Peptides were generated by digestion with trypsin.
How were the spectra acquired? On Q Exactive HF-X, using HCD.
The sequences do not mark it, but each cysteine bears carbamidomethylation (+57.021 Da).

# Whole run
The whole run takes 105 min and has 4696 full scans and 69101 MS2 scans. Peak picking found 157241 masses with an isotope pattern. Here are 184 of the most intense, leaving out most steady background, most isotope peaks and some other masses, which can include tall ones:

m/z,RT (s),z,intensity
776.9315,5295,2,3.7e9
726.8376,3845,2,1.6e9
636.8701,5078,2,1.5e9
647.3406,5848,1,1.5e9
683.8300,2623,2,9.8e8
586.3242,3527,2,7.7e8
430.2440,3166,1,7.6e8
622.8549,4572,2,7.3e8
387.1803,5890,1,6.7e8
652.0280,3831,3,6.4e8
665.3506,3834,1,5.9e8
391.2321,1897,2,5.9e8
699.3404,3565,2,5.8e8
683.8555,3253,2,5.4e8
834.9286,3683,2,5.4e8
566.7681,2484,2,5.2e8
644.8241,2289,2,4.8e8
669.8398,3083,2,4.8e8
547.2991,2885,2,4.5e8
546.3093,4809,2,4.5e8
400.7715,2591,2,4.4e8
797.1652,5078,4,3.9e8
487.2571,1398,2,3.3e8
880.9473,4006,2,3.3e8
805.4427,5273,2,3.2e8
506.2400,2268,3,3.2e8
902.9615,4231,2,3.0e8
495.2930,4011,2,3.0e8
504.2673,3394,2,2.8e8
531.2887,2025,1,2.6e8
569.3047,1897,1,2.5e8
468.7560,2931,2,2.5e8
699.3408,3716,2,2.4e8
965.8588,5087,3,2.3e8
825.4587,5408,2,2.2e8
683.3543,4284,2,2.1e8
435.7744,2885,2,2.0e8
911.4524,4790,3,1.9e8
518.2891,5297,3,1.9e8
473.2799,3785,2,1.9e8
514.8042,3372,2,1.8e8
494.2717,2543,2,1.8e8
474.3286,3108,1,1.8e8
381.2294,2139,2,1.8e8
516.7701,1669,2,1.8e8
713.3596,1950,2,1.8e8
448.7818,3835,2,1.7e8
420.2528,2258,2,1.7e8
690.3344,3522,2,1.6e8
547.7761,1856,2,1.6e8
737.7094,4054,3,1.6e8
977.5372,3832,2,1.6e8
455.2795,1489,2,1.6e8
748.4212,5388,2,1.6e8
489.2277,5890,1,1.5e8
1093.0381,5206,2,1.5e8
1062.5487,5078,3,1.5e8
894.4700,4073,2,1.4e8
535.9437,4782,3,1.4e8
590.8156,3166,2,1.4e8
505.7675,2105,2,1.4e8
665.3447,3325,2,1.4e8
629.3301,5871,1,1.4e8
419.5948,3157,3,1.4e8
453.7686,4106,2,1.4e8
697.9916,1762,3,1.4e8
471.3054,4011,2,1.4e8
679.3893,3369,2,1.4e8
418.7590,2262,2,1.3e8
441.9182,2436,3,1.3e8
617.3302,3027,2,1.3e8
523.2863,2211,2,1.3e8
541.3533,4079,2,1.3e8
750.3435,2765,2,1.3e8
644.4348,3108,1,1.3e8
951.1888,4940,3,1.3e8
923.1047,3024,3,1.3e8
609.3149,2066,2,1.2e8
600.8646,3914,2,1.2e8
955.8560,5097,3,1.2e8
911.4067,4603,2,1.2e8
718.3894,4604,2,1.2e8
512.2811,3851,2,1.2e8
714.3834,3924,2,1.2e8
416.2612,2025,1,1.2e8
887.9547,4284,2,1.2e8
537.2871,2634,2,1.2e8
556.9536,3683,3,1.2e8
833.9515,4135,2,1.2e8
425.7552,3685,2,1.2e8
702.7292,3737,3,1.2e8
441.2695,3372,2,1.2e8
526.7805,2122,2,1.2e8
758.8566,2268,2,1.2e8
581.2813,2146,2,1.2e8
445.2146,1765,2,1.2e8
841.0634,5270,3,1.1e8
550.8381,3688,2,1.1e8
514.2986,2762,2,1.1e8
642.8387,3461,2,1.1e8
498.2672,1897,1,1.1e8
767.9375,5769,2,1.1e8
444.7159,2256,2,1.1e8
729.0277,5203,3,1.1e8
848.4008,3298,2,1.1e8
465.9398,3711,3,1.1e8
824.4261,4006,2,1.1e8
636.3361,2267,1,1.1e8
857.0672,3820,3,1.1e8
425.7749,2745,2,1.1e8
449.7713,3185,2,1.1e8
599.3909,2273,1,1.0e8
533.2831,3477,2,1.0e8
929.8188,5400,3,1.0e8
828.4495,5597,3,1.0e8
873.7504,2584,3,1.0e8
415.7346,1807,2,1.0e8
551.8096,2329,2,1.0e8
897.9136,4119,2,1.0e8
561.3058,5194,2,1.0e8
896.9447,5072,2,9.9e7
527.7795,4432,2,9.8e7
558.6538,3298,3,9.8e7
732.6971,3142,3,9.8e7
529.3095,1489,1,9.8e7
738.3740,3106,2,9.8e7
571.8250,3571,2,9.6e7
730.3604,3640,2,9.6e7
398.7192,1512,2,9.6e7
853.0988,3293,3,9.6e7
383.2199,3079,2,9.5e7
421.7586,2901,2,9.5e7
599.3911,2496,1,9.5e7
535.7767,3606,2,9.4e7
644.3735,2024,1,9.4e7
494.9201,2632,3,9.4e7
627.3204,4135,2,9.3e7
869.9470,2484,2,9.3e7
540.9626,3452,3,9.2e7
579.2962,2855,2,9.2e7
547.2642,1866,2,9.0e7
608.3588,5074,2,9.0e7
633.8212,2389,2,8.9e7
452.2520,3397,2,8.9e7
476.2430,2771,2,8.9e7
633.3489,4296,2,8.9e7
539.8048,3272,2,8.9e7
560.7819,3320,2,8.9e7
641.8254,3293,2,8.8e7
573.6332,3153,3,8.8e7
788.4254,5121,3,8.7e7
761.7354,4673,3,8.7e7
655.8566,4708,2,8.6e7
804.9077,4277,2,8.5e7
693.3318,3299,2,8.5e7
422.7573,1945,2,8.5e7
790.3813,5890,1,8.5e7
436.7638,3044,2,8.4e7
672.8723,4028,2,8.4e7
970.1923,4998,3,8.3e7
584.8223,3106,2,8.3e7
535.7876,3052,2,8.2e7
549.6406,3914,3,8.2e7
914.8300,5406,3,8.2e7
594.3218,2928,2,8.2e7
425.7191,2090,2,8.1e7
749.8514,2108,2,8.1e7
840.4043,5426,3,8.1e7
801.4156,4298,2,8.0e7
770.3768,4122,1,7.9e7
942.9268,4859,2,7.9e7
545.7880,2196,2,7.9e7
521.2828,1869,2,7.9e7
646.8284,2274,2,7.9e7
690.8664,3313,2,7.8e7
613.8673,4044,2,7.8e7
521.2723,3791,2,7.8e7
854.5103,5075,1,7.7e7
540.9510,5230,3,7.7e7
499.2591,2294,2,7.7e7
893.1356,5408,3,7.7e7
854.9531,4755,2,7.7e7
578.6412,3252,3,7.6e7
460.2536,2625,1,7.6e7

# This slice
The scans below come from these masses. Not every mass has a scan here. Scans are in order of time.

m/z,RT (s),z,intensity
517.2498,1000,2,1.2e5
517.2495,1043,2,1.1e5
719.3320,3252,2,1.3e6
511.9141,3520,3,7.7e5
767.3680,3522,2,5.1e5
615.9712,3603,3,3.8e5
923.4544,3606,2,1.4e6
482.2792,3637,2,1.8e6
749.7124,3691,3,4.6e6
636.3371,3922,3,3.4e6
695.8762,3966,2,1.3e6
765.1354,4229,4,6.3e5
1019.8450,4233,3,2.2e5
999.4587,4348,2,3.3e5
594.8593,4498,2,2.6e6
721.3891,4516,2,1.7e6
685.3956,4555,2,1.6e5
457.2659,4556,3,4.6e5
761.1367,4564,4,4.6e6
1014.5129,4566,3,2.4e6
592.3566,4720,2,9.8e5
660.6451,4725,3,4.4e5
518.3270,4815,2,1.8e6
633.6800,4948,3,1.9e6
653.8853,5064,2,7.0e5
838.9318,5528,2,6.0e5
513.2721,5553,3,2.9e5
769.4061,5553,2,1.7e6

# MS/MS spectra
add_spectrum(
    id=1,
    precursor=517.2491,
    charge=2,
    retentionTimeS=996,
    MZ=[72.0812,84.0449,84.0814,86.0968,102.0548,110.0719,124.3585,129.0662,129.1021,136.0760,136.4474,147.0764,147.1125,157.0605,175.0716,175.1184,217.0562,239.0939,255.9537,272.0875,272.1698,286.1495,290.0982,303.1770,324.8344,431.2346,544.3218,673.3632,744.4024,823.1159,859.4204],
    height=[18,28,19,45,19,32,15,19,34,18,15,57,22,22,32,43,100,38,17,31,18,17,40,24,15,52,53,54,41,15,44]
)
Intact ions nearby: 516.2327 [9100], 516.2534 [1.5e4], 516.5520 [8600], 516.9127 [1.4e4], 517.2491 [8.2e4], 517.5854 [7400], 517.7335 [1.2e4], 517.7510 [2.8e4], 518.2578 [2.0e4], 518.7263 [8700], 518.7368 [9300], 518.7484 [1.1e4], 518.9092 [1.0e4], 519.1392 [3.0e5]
Match: SSDAEIQQR
Certainty: 0.99
Labelled peaks: 175.1184 y1, 303.1770 y2, 431.2346 y3, 544.3218 y4, 673.3632 y5, 744.4024 y6, 859.4204 y7, 175.0716 b2, 290.0982 b3, 286.1495 y2-NH3, 157.0605 b2-H2O, 272.0875 b3-H2O, 147.0764 a2, 84.0449 Imm-E-H2O, 86.0968 Imm-L/I, 102.0548 Imm-E

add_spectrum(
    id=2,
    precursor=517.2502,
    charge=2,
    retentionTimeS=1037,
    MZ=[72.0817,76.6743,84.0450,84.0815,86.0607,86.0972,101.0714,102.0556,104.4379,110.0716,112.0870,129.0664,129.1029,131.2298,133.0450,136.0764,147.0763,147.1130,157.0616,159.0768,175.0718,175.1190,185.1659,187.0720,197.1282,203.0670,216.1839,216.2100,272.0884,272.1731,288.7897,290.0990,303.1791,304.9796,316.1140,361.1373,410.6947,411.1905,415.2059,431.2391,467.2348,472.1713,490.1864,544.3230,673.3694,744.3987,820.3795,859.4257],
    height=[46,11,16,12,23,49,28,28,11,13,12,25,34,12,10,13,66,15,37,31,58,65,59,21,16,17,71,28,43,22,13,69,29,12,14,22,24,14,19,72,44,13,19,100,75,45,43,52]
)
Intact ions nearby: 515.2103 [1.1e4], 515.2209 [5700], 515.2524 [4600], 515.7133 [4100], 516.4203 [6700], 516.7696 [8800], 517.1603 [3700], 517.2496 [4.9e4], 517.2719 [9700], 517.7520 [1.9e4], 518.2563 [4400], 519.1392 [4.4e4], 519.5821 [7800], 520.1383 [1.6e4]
Same precursor as scan 1. Shared peaks include that scan's b3, y1, y2, y3, y4, y5, y6 and y7.
Match: SSDAEIQQR
Certainty: 0.99
Labelled peaks: 175.1190 y1, 303.1791 y2, 431.2391 y3, 544.3230 y4, 673.3694 y5, 744.3987 y6, 859.4257 y7, 175.0718 b2, 290.0990 b3, 361.1373 b4, 490.1864 b5, 157.0616 b2-H2O, 272.0884 b3-H2O, 472.1713 b5-H2O, 147.0763 a2, 159.0768 internal DA-CO, 187.0720 internal DA, 203.0670 internal SD, 316.1140 internal DAE, 84.0450 Imm-E-H2O, 86.0972 Imm-L/I, 101.0714 Imm-Q, 102.0556 Imm-E, 112.0870 Imm-R-NH3

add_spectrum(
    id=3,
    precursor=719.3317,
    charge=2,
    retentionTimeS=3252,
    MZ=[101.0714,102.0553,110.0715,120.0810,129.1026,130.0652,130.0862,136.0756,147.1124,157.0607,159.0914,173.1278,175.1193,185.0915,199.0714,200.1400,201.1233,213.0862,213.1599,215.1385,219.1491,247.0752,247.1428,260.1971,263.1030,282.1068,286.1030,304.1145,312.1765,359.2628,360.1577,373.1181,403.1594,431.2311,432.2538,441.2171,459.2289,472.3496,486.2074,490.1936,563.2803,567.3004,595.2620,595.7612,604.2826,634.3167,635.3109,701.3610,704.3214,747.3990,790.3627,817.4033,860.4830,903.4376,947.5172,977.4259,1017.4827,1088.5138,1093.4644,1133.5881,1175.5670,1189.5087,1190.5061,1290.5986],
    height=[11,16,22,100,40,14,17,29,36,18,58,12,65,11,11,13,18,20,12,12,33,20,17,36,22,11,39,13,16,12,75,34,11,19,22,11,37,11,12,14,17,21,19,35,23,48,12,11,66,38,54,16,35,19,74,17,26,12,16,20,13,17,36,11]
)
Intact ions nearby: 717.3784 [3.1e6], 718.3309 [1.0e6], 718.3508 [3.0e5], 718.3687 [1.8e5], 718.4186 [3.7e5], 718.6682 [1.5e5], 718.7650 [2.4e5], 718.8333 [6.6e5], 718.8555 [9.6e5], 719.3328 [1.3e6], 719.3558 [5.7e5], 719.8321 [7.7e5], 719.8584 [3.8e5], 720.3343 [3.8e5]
Match: VFPDCLPESSER as its M+2 isotope
Certainty: 0.70
Labelled peaks: 175.1193 y1, 704.3214 y6, 817.4033 y7, 977.4259 y8, 1189.5087 y10, 595.2620 y10 2+, 247.1428 b2, 459.2289 b4, 441.2171 b4-H2O, 219.1491 a2, 431.2311 a4, 286.1030 internal ESS-H2O, 304.1145 internal ESS, 360.1577 internal FPD, 373.1181 internal PDC, 102.0553 Imm-E, 120.0810 Imm-F, 595.7612 y10 2+ 13C, 1190.5061 y10 13C

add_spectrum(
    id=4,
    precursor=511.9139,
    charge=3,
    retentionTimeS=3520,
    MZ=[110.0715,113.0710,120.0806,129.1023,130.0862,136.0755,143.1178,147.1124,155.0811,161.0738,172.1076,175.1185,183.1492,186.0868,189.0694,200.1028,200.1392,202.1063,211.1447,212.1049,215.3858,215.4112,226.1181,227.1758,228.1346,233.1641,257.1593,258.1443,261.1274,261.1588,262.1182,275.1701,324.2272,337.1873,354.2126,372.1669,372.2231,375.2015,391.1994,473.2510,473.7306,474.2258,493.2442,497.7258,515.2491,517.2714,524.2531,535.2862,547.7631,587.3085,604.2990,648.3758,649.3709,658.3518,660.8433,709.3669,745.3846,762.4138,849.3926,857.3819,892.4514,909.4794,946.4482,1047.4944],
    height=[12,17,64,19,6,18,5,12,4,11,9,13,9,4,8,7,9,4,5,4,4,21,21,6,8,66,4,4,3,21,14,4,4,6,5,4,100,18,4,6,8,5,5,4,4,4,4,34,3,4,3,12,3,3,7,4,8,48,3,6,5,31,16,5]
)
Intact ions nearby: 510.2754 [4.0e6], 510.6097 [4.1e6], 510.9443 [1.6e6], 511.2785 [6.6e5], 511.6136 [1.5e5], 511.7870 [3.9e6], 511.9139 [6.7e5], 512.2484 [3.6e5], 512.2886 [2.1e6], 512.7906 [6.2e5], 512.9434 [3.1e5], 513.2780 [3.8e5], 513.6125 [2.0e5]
Match: GMVAQTPFDQFHR
Certainty: 0.99
Labelled peaks: 175.1185 y1, 587.3085 y4, 849.3926 y6, 946.4482 y7, 473.7306 y7 2+, 1047.4944 y8, 524.2531 y8 2+, 189.0694 b2, 515.2491 y8-H2O 2+, 161.0738 a2, 110.0715 Imm-H, 120.0806 Imm-F

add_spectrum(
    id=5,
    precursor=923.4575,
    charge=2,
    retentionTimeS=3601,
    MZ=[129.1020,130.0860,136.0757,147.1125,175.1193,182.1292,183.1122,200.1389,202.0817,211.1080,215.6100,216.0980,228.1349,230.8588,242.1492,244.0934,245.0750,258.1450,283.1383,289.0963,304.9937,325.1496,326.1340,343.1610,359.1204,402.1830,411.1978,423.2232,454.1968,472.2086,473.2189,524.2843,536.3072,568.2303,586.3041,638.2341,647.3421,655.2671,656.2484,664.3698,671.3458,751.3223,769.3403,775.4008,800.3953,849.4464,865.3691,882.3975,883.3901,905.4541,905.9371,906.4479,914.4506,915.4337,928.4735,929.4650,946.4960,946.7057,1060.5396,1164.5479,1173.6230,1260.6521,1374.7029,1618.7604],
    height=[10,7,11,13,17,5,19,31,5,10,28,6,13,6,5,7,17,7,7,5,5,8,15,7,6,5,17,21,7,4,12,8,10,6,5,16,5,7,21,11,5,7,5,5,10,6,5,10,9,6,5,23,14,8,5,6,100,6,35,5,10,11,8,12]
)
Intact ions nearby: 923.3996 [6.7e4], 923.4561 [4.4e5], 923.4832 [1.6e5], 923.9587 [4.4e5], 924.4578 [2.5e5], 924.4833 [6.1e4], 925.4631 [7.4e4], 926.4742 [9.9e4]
Match: QVDENSLNPGQQIFEK
Certainty: 0.99
Labelled peaks: 147.1125 y1, 423.2232 y3, 536.3072 y4, 664.3698 y5, 849.4464 y7, 946.4960 y8, 1060.5396 y9, 1173.6230 y10, 1260.6521 y11, 1374.7029 y12, 1618.7604 y14, 228.1349 b2, 343.1610 b3, 472.2086 b4, 129.1020 y1-H2O, 130.0860 y1-NH3, 258.1450 y2-H2O, 647.3421 y5-NH3, 775.4008 y6-NH3, 929.4650 y8-NH3, 211.1080 b2-NH3, 325.1496 b3-H2O, 326.1340 b3-NH3, 454.1968 b4-H2O, 568.2303 b5-H2O, 655.2671 b6-H2O, 656.2484 b6-NH3, 769.3403 b7-NH3, 882.3975 b8-H2O, 200.1389 a2, 914.4506 prec-H2O 2+, 202.0817 internal NS, 216.0980 internal EN-CO, 242.1492 internal QI, 244.0934 internal EN, 245.0750 internal DE, 283.1383 internal PGQ, 359.1204 internal DEN, 411.1978 internal PGQQ, 524.2843 internal PGQQI, 671.3458 internal PGQQIF

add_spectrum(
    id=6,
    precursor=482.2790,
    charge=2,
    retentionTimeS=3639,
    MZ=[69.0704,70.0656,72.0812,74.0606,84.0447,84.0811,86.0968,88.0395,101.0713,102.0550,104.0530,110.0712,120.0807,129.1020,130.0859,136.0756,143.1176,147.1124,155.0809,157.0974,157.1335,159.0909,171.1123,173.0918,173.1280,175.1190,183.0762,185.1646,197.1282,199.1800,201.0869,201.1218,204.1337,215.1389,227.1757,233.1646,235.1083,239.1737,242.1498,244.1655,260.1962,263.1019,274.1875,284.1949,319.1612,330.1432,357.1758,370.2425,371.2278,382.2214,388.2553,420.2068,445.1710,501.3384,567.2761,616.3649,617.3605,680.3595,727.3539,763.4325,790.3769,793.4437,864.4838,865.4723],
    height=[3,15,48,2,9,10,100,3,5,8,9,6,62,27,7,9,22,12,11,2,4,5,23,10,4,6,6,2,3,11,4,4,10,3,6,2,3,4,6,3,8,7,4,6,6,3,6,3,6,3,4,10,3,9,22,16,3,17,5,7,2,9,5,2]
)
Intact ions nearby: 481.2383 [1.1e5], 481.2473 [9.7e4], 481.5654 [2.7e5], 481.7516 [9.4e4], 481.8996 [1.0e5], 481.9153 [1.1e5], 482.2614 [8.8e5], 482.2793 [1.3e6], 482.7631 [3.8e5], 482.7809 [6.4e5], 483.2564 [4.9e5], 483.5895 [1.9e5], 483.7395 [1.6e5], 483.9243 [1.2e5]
Match: VAILFTDGK
Certainty: 0.99
Labelled peaks: 147.1124 y1, 204.1337 y2, 319.1612 y3, 420.2068 y4, 567.2761 y5, 680.3595 y6, 793.4437 y7, 864.4838 y8, 171.1123 b2, 284.1949 b3, 129.1020 y1-H2O, 130.0859 y1-NH3, 143.1176 a2, 199.1800 internal IL-CO, 227.1757 internal IL, 72.0812 Imm-V, 74.0606 Imm-T, 84.0811 Imm-K-NH3, 86.0968 Imm-L/I, 88.0395 Imm-D, 120.0807 Imm-F

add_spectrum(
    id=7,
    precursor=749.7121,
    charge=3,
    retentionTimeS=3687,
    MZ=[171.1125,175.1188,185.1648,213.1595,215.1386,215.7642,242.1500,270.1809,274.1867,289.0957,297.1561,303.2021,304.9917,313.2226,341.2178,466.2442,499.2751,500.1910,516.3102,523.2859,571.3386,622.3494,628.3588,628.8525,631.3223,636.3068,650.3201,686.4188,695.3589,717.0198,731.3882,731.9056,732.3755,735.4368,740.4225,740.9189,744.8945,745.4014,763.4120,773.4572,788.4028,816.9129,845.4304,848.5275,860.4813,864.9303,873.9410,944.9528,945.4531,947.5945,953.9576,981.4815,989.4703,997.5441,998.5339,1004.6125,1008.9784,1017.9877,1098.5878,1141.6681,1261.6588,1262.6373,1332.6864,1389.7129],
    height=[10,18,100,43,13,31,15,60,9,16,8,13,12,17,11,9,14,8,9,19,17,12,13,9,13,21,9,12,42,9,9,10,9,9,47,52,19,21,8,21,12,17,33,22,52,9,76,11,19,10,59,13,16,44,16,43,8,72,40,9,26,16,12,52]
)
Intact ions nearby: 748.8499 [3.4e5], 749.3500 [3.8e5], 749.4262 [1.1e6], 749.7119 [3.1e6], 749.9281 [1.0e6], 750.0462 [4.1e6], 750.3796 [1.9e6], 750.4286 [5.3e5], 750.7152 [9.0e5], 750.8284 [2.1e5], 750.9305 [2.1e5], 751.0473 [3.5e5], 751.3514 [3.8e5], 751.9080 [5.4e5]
Match: VLGACGGGSVGAYTHSSGIELVR
Certainty: 0.99
Labelled peaks: 175.1188 y1, 274.1867 y2, 516.3102 y4, 686.4188 y6, 773.4572 y7, 860.4813 y8, 997.5441 y9, 499.2751 y9 2+, 1098.5878 y10, 1261.6588 y11, 631.3223 y11 2+, 1332.6864 y12, 1389.7129 y13, 695.3589 y13 2+, 744.8945 y14 2+, 788.4028 y15 2+, 816.9129 y16 2+, 845.4304 y17 2+, 873.9410 y18 2+, 953.9576 y19 2+, 989.4703 y20 2+, 1017.9877 y21 2+, 213.1595 b2, 270.1809 b3, 341.2178 b4, 864.9303 y18-H2O 2+, 944.9528 y19-H2O 2+, 945.4531 y19-NH3 2+, 1008.9784 y21-H2O 2+, 185.1648 a2, 313.2226 a4, 171.1125 internal LG, 242.1500 internal LGA, 289.0957 internal GAC, 745.4014 y14 2+ 13C

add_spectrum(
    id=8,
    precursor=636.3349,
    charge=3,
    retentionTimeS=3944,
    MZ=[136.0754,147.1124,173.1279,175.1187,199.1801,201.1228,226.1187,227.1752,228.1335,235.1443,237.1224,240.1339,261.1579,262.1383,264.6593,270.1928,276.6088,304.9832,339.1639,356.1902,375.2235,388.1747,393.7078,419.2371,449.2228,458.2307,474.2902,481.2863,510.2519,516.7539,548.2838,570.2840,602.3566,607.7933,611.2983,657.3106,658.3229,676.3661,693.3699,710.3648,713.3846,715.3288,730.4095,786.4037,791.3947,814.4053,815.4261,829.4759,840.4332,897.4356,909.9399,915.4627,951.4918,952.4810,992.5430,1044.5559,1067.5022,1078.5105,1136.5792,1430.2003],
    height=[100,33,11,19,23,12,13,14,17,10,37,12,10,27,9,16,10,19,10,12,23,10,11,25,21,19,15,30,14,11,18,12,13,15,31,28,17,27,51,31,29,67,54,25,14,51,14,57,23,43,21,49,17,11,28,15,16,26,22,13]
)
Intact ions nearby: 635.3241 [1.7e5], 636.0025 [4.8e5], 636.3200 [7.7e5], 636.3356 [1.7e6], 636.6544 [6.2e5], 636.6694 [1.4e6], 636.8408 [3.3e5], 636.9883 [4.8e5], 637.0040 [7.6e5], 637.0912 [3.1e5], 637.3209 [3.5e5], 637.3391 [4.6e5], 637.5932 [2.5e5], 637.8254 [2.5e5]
Match: DTRPTSGVTYVQQVLDK
Certainty: 0.99
Labelled peaks: 147.1124 y1, 262.1383 y2, 375.2235 y3, 474.2902 y4, 602.3566 y5, 730.4095 y6, 829.4759 y7, 992.5430 y8, 658.3229 b6, 715.3288 b7, 814.4053 b8, 915.4627 b9, 458.2307 b9 2+, 1078.5105 b10, 713.3846 y6-NH3, 710.3648 y13-H2O 2+, 897.4356 b9-H2O, 449.2228 b9-H2O 2+, 173.1279 internal VT-CO, 201.1228 internal VT, 228.1335 internal VQ, 356.1902 internal VQQ, 136.0754 Imm-Y

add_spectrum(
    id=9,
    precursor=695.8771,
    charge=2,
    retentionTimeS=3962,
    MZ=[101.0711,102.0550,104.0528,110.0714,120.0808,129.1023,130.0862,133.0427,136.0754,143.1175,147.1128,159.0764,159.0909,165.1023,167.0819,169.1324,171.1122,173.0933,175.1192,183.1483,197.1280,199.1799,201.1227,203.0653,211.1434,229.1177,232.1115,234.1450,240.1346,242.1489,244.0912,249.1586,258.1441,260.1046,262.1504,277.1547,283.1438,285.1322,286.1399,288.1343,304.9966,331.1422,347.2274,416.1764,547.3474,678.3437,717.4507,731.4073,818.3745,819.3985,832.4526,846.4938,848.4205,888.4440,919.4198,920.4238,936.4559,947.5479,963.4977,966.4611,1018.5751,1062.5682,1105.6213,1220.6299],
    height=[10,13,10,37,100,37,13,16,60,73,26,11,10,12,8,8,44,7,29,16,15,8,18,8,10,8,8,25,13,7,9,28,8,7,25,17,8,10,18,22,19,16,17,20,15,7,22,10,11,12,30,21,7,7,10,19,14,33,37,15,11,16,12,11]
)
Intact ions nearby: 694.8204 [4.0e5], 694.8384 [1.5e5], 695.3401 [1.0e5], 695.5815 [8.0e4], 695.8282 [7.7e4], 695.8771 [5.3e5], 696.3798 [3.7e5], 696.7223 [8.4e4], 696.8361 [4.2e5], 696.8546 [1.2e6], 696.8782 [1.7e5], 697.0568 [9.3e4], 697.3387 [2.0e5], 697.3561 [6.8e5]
Match: GLDSASE[Methyl]GISLISK
Certainty: 0.45
Labelled peaks: 147.1128 y1, 234.1450 y2, 347.2274 y3, 547.3474 y5, 717.4507 y7, 947.5479 y9, 1018.5751 y10, 1105.6213 y11, 1220.6299 y12, 171.1122 b2, 286.1399 b3, 129.1023 y1-H2O, 130.0862 y1-NH3, 143.1175 a2, 258.1441 a3

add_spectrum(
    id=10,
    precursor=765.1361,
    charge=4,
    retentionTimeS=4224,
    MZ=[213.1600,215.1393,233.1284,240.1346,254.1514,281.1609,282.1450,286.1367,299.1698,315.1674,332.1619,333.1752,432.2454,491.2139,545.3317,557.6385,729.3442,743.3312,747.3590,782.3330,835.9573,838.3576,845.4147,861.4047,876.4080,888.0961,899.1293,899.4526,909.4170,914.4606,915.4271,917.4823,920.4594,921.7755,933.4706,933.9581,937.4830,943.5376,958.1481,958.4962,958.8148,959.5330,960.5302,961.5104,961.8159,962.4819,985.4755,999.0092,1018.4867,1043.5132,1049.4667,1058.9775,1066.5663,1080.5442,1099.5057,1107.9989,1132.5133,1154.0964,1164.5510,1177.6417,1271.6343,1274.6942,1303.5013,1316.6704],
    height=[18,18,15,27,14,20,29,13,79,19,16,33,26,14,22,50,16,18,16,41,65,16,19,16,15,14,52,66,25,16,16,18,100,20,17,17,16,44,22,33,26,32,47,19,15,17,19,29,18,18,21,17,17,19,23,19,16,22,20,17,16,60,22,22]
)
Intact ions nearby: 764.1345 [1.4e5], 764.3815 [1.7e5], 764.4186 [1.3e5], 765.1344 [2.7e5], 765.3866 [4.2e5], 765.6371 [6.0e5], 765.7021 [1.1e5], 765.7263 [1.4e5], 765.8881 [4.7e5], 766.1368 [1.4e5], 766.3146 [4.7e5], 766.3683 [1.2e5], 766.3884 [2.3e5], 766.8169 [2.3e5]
Match: NALPM[Oxidation]AHFYLQQTDHPYAPTTVIVEGK
Certainty: 0.90
Labelled peaks: 333.1752 y3, 432.2454 y4, 545.3317 y5, 943.5376 y9, 1177.6417 y11, 1274.6942 y12, 999.0092 y18 2+, 1080.5442 y19 2+, 1154.0964 y20 2+, 888.0961 y23 3+, 920.4594 y24 3+, 958.1481 y25 3+, 299.1698 b3, 315.1674 y3-H2O, 933.4706 y17-H2O 2+, 933.9581 y17-NH3 2+, 281.1609 b3-H2O, 282.1450 b3-NH3, 1049.4667 b18-NH3 2+, 286.1367 internal VEG, 332.1619 internal PYA

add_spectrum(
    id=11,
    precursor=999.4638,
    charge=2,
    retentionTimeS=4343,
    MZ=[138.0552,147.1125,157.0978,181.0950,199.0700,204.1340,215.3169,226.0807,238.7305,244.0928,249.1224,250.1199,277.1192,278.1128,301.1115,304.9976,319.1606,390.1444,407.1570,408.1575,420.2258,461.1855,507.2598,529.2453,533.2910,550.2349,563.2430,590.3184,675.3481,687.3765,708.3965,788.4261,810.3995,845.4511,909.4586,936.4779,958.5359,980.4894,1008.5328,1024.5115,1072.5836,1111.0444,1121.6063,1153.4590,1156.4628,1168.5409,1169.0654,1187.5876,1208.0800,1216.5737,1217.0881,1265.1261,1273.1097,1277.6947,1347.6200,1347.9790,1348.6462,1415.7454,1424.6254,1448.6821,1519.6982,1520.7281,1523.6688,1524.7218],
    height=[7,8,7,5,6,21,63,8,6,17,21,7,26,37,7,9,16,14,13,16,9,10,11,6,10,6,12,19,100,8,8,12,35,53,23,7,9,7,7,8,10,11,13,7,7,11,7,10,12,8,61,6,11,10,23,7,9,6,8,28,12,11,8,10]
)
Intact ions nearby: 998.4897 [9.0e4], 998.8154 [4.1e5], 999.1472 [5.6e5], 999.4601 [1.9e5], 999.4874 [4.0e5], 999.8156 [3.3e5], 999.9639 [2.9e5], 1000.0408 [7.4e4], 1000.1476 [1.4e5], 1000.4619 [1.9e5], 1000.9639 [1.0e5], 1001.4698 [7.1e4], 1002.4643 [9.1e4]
Match: EFMAATCDNIGLPASCLK
Certainty: 0.99
Labelled peaks: 147.1125 y1, 420.2258 y3, 507.2598 y4, 675.3481 y6, 788.4261 y7, 845.4511 y8, 958.5359 y9, 1072.5836 y10, 1187.5876 y11, 1347.6200 y12, 1448.6821 y13, 1519.6982 y14, 277.1192 b2, 408.1575 b3, 550.2349 b5, 1153.4590 b10, 390.1444 b3-H2O, 461.1855 b4-H2O, 249.1224 a2, 529.2453 internal PASCL

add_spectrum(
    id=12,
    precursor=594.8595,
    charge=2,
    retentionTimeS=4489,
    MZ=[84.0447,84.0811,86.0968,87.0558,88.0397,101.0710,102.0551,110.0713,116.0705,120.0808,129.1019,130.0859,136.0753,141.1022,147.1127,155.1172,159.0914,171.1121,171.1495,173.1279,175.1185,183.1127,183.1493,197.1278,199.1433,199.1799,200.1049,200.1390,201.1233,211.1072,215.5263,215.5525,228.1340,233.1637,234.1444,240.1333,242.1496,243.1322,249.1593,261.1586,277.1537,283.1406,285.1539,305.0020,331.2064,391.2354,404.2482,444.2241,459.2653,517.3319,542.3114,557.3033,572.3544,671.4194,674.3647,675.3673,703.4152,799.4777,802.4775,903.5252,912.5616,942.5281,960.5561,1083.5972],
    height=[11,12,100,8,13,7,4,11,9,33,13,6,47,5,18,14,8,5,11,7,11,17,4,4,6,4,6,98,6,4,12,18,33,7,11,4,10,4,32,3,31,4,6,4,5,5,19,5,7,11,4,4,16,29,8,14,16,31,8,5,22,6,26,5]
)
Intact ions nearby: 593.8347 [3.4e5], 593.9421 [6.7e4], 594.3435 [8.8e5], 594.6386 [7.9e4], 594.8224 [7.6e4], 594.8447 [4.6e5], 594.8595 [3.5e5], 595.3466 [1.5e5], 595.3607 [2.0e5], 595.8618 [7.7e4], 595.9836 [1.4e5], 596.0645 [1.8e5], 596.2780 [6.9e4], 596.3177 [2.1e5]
Match: YIIQVLQGVR
Certainty: 0.99
Labelled peaks: 175.1185 y1, 331.2064 y3, 459.2653 y4, 572.3544 y5, 671.4194 y6, 799.4777 y7, 912.5616 y8, 277.1537 b2, 249.1593 a2, 285.1539 internal QGV, 84.0447 Imm-Q-NH3, 86.0968 Imm-L/I, 101.0710 Imm-Q, 136.0753 Imm-Y

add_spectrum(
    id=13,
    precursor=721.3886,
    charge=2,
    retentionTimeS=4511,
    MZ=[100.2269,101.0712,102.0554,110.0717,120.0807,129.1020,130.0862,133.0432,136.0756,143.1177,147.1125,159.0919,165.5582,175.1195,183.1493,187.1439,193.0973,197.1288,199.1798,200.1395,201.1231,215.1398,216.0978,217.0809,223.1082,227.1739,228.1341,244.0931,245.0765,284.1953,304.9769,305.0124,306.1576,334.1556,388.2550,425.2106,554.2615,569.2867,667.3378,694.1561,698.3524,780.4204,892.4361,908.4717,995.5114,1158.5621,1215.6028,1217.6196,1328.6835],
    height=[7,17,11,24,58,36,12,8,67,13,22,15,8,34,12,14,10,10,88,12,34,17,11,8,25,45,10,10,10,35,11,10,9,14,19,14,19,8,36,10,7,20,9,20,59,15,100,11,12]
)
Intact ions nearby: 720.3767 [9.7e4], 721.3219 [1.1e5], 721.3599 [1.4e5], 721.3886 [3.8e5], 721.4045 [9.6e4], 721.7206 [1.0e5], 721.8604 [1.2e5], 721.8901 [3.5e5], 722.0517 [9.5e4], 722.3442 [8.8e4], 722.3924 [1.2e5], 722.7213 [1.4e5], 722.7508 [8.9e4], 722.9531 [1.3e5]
Match: ILGYSQLLESYR
Certainty: 0.99
Labelled peaks: 175.1195 y1, 425.2106 y3, 554.2615 y4, 667.3378 y5, 780.4204 y6, 908.4717 y7, 995.5114 y8, 1158.5621 y9, 1215.6028 y10, 1328.6835 y11, 227.1739 b2, 284.1953 b3, 199.1798 a2, 216.0978 internal SQ, 217.0809 internal ES, 101.0712 Imm-Q, 102.0554 Imm-E, 136.0756 Imm-Y

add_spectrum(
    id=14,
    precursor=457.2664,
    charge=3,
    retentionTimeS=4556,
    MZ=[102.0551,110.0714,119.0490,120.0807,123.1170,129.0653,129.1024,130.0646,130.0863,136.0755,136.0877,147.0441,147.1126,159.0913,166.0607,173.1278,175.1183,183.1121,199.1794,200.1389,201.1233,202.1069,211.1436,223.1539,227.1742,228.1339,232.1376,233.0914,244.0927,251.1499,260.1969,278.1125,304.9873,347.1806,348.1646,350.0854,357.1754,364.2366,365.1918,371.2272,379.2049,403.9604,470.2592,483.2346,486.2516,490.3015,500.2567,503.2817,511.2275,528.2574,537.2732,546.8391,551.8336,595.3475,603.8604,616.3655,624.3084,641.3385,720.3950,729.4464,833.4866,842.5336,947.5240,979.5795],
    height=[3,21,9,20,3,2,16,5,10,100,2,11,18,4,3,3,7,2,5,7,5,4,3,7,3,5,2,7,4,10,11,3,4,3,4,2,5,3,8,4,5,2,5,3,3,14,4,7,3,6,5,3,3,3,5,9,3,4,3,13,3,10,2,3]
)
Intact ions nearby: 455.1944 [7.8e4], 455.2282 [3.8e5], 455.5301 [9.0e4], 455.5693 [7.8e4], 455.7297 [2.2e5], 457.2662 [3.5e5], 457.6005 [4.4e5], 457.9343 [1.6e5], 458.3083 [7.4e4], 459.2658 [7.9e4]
Match: YNLHILLNELK
Certainty: 0.99
Labelled peaks: 147.1126 y1, 260.1969 y2, 503.2817 y4, 616.3655 y5, 729.4464 y6, 842.5336 y7, 979.5795 y8, 490.3015 y8 2+, 546.8391 y9 2+, 603.8604 y10 2+, 278.1125 b2, 528.2574 b4, 641.3385 b5, 129.1024 y1-H2O, 130.0863 y1-NH3, 371.2272 y3-H2O, 486.2516 y4-NH3, 595.3475 y10-NH3 2+, 511.2275 b4-NH3, 624.3084 b5-NH3, 199.1794 internal IL-CO, 200.1389 internal NL-CO, 223.1539 internal LH-CO, 227.1742 internal IL, 228.1339 internal NL, 244.0927 internal NE, 251.1499 internal LH, 357.1754 internal LNE, 364.2366 internal LHI, 365.1918 internal NLH, 470.2592 internal LLNE, 102.0551 Imm-E, 110.0714 Imm-H, 136.0755 Imm-Y

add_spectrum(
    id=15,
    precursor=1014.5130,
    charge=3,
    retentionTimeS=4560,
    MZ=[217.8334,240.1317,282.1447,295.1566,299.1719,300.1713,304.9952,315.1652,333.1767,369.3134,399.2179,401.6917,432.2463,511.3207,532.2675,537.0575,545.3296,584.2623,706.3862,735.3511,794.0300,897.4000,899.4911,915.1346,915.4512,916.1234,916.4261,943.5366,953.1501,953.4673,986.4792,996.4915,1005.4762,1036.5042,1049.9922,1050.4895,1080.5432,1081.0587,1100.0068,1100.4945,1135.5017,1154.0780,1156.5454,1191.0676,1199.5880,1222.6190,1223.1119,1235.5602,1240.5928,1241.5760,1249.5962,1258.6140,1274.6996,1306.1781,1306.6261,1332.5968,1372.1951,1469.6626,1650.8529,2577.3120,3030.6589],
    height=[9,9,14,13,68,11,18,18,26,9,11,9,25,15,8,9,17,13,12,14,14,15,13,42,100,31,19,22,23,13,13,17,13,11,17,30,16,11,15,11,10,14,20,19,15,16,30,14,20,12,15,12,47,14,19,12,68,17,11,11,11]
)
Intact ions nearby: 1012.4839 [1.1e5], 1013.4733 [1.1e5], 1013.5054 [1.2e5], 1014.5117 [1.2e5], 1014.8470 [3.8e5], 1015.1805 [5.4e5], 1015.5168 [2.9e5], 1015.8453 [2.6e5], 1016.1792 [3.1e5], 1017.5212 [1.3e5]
Relative to scan 10, this peptide measures about 16.00 Da lighter. Shared peaks include that scan's b3, y3, y4, y5, y9, y12, y19 2+ and y20 2+.
Match: NALPMAHFYLQQTDHPYAPTTVIVEGK
Certainty: 0.90
Labelled peaks: 333.1767 y3, 432.2463 y4, 545.3296 y5, 943.5366 y9, 1274.6996 y12, 706.3862 y13 2+, 1080.5432 y19 2+, 1154.0780 y20 2+, 1222.6190 y21 2+, 1372.1951 y24 2+, 299.1719 b3, 735.3511 b7, 1049.9922 b18 2+, 1199.5880 b21 2+, 315.1652 y3-H2O, 1249.5962 y22-NH3 2+, 282.1447 b3-NH3, 1005.4762 b17-H2O 2+, 1191.0676 b21-NH3 2+, 1240.5928 b22-NH3 2+, 584.2623 internal PMAHF, 1050.4895 b18 2+ 13C, 1223.1119 y21 2+ 13C

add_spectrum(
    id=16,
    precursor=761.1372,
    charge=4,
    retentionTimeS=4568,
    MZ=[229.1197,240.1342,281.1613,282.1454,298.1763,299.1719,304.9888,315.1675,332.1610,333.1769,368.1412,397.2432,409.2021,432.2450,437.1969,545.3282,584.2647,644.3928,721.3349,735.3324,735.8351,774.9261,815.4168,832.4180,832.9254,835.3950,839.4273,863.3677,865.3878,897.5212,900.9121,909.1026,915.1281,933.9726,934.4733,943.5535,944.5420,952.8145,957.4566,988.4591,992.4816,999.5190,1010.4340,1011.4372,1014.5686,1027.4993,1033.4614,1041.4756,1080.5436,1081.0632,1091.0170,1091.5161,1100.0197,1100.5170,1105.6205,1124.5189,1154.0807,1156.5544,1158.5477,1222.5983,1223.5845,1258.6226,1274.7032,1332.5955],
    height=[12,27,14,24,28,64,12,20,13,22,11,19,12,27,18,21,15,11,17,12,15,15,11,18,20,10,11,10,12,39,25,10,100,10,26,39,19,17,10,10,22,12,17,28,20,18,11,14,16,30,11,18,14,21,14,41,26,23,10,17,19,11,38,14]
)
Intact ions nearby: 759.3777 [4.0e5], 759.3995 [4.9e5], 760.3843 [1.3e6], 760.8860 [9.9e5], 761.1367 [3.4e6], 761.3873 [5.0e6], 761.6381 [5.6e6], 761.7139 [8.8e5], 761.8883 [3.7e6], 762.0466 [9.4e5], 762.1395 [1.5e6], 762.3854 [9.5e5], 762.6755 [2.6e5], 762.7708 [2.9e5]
The same neutral mass as scan 15, at another charge and at about the same time. The peaks in common include that scan's y3, y4, y5, y9, y12, y19 2+, y20 2+ and y21 2+.
Match: NALPMAHFYLQQTDHPYAPTTVIVEGK
Certainty: 0.90
Labelled peaks: 333.1769 y3, 432.2450 y4, 545.3282 y5, 644.3928 y6, 943.5535 y9, 1014.5686 y10, 1274.7032 y12, 1080.5436 y19 2+, 1154.0807 y20 2+, 1222.5983 y21 2+, 815.4168 y21 3+, 915.1281 y24 3+, 952.8145 y25 3+, 299.1719 b3, 315.1675 y3-H2O, 933.9726 y17-NH3 2+, 281.1613 b3-H2O, 282.1454 b3-NH3, 865.3878 b8-NH3, 1027.4993 b9-H2O, 1041.4756 b18-NH3 2+, 229.1197 internal VE, 332.1610 internal PYA, 437.1969 internal PMAH, 584.2647 internal PMAHF

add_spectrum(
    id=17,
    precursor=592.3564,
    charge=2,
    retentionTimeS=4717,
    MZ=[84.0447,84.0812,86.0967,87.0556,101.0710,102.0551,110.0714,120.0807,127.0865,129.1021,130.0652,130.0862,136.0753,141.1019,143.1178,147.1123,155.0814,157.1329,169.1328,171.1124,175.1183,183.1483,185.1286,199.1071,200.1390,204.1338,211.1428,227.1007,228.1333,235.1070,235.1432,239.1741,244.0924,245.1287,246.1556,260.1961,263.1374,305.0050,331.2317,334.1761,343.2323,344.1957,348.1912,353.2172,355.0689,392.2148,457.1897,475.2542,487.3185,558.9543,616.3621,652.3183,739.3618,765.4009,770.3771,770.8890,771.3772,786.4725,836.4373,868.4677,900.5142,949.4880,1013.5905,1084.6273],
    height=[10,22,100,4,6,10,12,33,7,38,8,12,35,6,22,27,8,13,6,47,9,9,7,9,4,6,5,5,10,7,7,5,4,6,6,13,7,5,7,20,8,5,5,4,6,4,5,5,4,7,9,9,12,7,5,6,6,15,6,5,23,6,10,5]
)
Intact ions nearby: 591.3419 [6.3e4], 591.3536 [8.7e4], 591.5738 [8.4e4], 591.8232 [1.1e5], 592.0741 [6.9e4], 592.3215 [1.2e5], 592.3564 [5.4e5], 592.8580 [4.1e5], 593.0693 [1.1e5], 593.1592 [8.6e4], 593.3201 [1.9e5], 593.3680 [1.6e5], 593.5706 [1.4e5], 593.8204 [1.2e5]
Match: VALNGLENILK
Certainty: 0.99
Labelled peaks: 147.1123 y1, 260.1961 y2, 487.3185 y4, 616.3621 y5, 786.4725 y7, 900.5142 y8, 1013.5905 y9, 1084.6273 y10, 171.1124 b2, 129.1021 y1-H2O, 130.0862 y1-NH3, 143.1178 a2, 84.0447 Imm-E-H2O, 84.0812 Imm-K-NH3, 86.0967 Imm-L/I, 87.0556 Imm-N, 102.0551 Imm-E

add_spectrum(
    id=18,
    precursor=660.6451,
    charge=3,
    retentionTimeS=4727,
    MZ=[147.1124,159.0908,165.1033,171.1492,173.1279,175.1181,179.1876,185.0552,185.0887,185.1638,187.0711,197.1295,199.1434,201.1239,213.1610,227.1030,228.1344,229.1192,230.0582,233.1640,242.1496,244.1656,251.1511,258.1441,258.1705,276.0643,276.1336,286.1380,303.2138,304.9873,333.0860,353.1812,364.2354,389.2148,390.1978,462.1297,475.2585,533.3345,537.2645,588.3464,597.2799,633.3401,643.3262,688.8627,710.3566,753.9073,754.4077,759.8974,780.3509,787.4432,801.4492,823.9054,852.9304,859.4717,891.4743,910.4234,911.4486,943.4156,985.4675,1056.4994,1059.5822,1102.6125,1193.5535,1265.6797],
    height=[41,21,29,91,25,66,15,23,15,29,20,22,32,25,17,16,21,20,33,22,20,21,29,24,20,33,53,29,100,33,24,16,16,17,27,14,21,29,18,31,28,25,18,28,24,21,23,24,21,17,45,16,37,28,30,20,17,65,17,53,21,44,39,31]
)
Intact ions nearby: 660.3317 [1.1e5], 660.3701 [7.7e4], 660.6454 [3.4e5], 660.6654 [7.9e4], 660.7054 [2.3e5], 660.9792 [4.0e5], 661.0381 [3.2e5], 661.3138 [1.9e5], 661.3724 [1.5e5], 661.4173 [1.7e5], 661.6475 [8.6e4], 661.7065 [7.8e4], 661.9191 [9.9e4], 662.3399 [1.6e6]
Match: CDGEVILHLYN[Deamidated]QFGGEK
Certainty: 0.60
Not ruled out: CDGEVILHLYNQ[Deamidated]FGGEK (0.35)
The peaks do not settle the modification site.
Labelled peaks for the leading candidate: 147.1124 y1, 390.1978 y4, 537.2645 y5, 780.3509 y7, 943.4156 y8, 1056.4994 y9, 1193.5535 y10, 597.2799 y10 2+, 710.3566 y12 2+, 759.8974 y13 2+, 852.9304 y15 2+, 276.0643 b2, 333.0860 b3, 462.1297 b4, 258.1441 y2-H2O, 286.1380 internal GEV, 364.2354 internal ILH

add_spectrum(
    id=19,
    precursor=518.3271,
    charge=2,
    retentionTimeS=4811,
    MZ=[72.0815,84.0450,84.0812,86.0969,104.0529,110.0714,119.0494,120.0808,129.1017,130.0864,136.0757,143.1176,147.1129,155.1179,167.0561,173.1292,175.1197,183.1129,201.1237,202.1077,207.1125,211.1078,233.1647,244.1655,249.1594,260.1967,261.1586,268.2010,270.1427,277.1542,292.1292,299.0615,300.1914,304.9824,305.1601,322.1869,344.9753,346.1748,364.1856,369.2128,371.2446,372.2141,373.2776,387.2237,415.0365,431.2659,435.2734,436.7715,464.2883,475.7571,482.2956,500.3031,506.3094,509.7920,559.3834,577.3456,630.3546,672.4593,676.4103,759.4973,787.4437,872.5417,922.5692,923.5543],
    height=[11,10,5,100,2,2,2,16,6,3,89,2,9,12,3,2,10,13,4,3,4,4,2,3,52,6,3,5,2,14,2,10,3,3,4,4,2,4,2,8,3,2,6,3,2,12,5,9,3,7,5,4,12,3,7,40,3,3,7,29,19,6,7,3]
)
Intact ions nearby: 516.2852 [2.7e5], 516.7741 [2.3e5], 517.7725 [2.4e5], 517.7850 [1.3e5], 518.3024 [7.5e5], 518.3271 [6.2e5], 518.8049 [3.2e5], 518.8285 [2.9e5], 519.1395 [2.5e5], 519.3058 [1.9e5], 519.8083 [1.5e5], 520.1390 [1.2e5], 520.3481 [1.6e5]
Match: LYSLSVLLK
Certainty: 0.99
Labelled peaks: 147.1129 y1, 260.1967 y2, 373.2776 y3, 559.3834 y5, 672.4593 y6, 759.4973 y7, 922.5692 y8, 277.1542 b2, 364.1856 b3, 129.1017 y1-H2O, 130.0864 y1-NH3, 371.2446 y7-H2O 2+, 346.1748 b3-H2O, 249.1594 a2, 173.1292 internal SL-CO, 183.1129 internal SL-H2O, 201.1237 internal SL, 300.1914 internal LSV, 387.2237 internal SLSV, 72.0815 Imm-V, 84.0812 Imm-K-NH3, 86.0969 Imm-L/I, 136.0757 Imm-Y

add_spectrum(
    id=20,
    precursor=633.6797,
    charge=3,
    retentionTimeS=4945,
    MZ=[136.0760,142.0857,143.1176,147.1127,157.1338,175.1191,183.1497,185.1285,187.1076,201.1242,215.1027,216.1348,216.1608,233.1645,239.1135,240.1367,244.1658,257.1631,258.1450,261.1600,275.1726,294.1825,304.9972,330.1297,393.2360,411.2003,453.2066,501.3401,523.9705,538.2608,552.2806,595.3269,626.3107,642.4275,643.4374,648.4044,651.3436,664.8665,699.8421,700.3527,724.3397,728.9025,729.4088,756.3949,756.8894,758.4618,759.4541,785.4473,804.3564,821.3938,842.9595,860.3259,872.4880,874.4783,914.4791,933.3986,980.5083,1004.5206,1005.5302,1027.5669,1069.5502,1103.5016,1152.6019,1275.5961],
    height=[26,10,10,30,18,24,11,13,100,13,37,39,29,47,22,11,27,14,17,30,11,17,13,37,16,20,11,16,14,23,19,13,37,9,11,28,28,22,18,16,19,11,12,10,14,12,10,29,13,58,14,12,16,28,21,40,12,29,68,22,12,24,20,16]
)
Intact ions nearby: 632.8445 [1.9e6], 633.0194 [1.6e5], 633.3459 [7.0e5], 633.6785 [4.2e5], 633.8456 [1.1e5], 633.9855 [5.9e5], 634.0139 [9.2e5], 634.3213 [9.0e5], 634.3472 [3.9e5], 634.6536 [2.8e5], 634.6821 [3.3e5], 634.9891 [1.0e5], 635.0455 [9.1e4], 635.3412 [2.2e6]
Match: unidentified

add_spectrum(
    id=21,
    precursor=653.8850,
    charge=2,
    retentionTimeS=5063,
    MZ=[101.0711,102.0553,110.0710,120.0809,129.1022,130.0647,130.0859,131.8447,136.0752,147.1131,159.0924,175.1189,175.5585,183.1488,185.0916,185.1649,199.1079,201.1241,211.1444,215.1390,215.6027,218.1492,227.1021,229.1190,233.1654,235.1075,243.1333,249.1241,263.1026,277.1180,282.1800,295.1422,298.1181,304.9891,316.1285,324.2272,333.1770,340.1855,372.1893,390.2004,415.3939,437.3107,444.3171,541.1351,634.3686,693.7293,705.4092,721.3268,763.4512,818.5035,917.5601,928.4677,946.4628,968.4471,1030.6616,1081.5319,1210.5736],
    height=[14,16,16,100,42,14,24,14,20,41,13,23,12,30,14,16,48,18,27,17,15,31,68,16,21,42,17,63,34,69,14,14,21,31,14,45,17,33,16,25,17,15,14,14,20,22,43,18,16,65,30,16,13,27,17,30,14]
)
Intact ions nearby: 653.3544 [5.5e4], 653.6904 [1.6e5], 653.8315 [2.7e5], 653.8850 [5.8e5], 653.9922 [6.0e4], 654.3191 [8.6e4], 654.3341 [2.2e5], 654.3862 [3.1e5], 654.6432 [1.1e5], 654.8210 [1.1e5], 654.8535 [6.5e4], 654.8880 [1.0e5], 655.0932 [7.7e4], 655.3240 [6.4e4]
Match: EFLVIASSSLLK
Certainty: 0.99
Labelled peaks: 147.1131 y1, 634.3686 y6, 705.4092 y7, 818.5035 y8, 917.5601 y9, 1030.6616 y10, 277.1180 b2, 390.2004 b3, 129.1022 y1-H2O, 130.0859 y1-NH3, 372.1893 b3-H2O, 102.0553 a1, 249.1241 a2, 120.0809 Imm-F

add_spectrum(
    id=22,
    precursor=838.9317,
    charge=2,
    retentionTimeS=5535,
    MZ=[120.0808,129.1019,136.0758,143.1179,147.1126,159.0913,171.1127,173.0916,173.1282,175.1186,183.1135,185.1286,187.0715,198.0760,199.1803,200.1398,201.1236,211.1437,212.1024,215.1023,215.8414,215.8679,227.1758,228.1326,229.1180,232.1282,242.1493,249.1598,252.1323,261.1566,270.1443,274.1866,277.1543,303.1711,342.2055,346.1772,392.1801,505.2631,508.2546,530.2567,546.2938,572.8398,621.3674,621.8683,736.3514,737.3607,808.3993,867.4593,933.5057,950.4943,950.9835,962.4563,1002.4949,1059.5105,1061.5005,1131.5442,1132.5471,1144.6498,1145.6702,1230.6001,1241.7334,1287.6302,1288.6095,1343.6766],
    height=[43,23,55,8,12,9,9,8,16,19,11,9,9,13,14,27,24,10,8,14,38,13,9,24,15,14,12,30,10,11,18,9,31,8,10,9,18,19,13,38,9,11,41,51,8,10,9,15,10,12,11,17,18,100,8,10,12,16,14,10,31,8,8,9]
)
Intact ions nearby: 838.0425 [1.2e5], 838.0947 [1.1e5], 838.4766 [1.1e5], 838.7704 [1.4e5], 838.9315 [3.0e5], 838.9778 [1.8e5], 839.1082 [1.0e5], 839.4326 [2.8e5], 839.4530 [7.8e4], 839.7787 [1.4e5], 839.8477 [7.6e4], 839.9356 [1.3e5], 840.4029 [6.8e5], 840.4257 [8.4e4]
Match: LYLDLPPELDDAFR
Certainty: 0.95
Labelled peaks: 175.1186 y1, 508.2546 y4, 736.3514 y6, 962.4563 y8, 1059.5105 y9, 530.2567 y9 2+, 1287.6302 y11, 277.1543 b2, 505.2631 b4, 249.1598 a2, 392.1801 internal YLD, 120.0808 Imm-F, 136.0758 Imm-Y

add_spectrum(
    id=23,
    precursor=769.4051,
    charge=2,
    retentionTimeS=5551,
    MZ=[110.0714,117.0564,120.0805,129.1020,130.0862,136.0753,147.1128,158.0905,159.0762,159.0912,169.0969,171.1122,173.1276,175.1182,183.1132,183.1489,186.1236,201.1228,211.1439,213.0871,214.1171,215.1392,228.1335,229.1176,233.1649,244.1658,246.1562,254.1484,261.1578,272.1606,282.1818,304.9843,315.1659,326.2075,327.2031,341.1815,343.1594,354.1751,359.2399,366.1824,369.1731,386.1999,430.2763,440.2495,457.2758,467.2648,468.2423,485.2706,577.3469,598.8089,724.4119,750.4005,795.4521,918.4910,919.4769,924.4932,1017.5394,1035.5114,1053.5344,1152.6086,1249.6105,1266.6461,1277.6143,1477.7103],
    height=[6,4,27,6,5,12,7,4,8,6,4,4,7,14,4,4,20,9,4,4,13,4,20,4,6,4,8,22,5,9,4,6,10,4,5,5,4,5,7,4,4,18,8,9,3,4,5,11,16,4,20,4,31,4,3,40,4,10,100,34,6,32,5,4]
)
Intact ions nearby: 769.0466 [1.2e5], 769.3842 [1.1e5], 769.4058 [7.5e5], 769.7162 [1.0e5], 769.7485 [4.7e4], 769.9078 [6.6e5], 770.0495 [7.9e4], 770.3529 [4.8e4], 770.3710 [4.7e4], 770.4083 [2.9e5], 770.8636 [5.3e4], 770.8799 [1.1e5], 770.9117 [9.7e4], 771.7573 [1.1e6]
Match: ASINVEEAFFALAR
Certainty: 0.99
Labelled peaks: 175.1182 y1, 246.1562 y2, 359.2399 y3, 430.2763 y4, 577.3469 y5, 724.4119 y6, 795.4521 y7, 924.4932 y8, 1053.5344 y9, 1152.6086 y10, 1266.6461 y11, 159.0762 b2, 272.1606 b3, 386.1999 b4, 485.2706 b5, 158.0905 y1-NH3, 1249.6105 y11-NH3, 254.1484 b3-H2O, 369.1731 b4-NH3, 467.2648 b5-H2O, 468.2423 b5-NH3, 244.1658 a3, 457.2758 a5, 173.1276 internal SI-CO, 183.1132 internal SI-H2O, 186.1236 internal NV-CO, 201.1228 internal SI, 214.1171 internal NV, 228.1335 internal IN, 229.1176 internal VE, 315.1659 internal SIN, 327.2031 internal INV, 343.1594 internal NVE, 366.1824 internal AFF, 120.0805 Imm-F

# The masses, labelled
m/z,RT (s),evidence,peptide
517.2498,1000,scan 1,SSDAEIQQR
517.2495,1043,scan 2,SSDAEIQQR
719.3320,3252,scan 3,VFPDCLPESSER as its M+2 isotope (uncertain)
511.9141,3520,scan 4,GMVAQTPFDQFHR
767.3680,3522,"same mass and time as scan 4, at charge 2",GMVAQTPFDQFHR
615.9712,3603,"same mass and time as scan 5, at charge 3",QVDENSLNPGQQIFEK
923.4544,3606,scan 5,QVDENSLNPGQQIFEK
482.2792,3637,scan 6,VAILFTDGK
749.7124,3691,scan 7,VLGACGGGSVGAYTHSSGIELVR
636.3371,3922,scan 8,DTRPTSGVTYVQQVLDK
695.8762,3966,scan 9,GLDSASE[Methyl]GISLISK (only a guess)
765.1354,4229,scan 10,NALPM[Oxidation]AHFYLQQTDHPYAPTTVIVEGK
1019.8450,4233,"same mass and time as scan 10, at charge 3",NALPM[Oxidation]AHFYLQQTDHPYAPTTVIVEGK
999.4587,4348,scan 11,EFMAATCDNIGLPASCLK
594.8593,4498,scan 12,YIIQVLQGVR
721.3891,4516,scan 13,ILGYSQLLESYR
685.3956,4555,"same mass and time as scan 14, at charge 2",YNLHILLNELK
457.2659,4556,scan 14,YNLHILLNELK
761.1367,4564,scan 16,NALPMAHFYLQQTDHPYAPTTVIVEGK
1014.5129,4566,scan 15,NALPMAHFYLQQTDHPYAPTTVIVEGK
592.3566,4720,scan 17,VALNGLENILK
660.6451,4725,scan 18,CDGEVILHLYN[Deamidated]QFGGEK (site uncertain)
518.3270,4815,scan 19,LYSLSVLLK
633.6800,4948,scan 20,unassigned
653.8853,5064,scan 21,EFLVIASSSLLK
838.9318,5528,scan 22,LYLDLPPELDDAFR
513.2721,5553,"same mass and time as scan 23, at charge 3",ASINVEEAFFALAR
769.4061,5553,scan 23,ASINVEEAFFALAR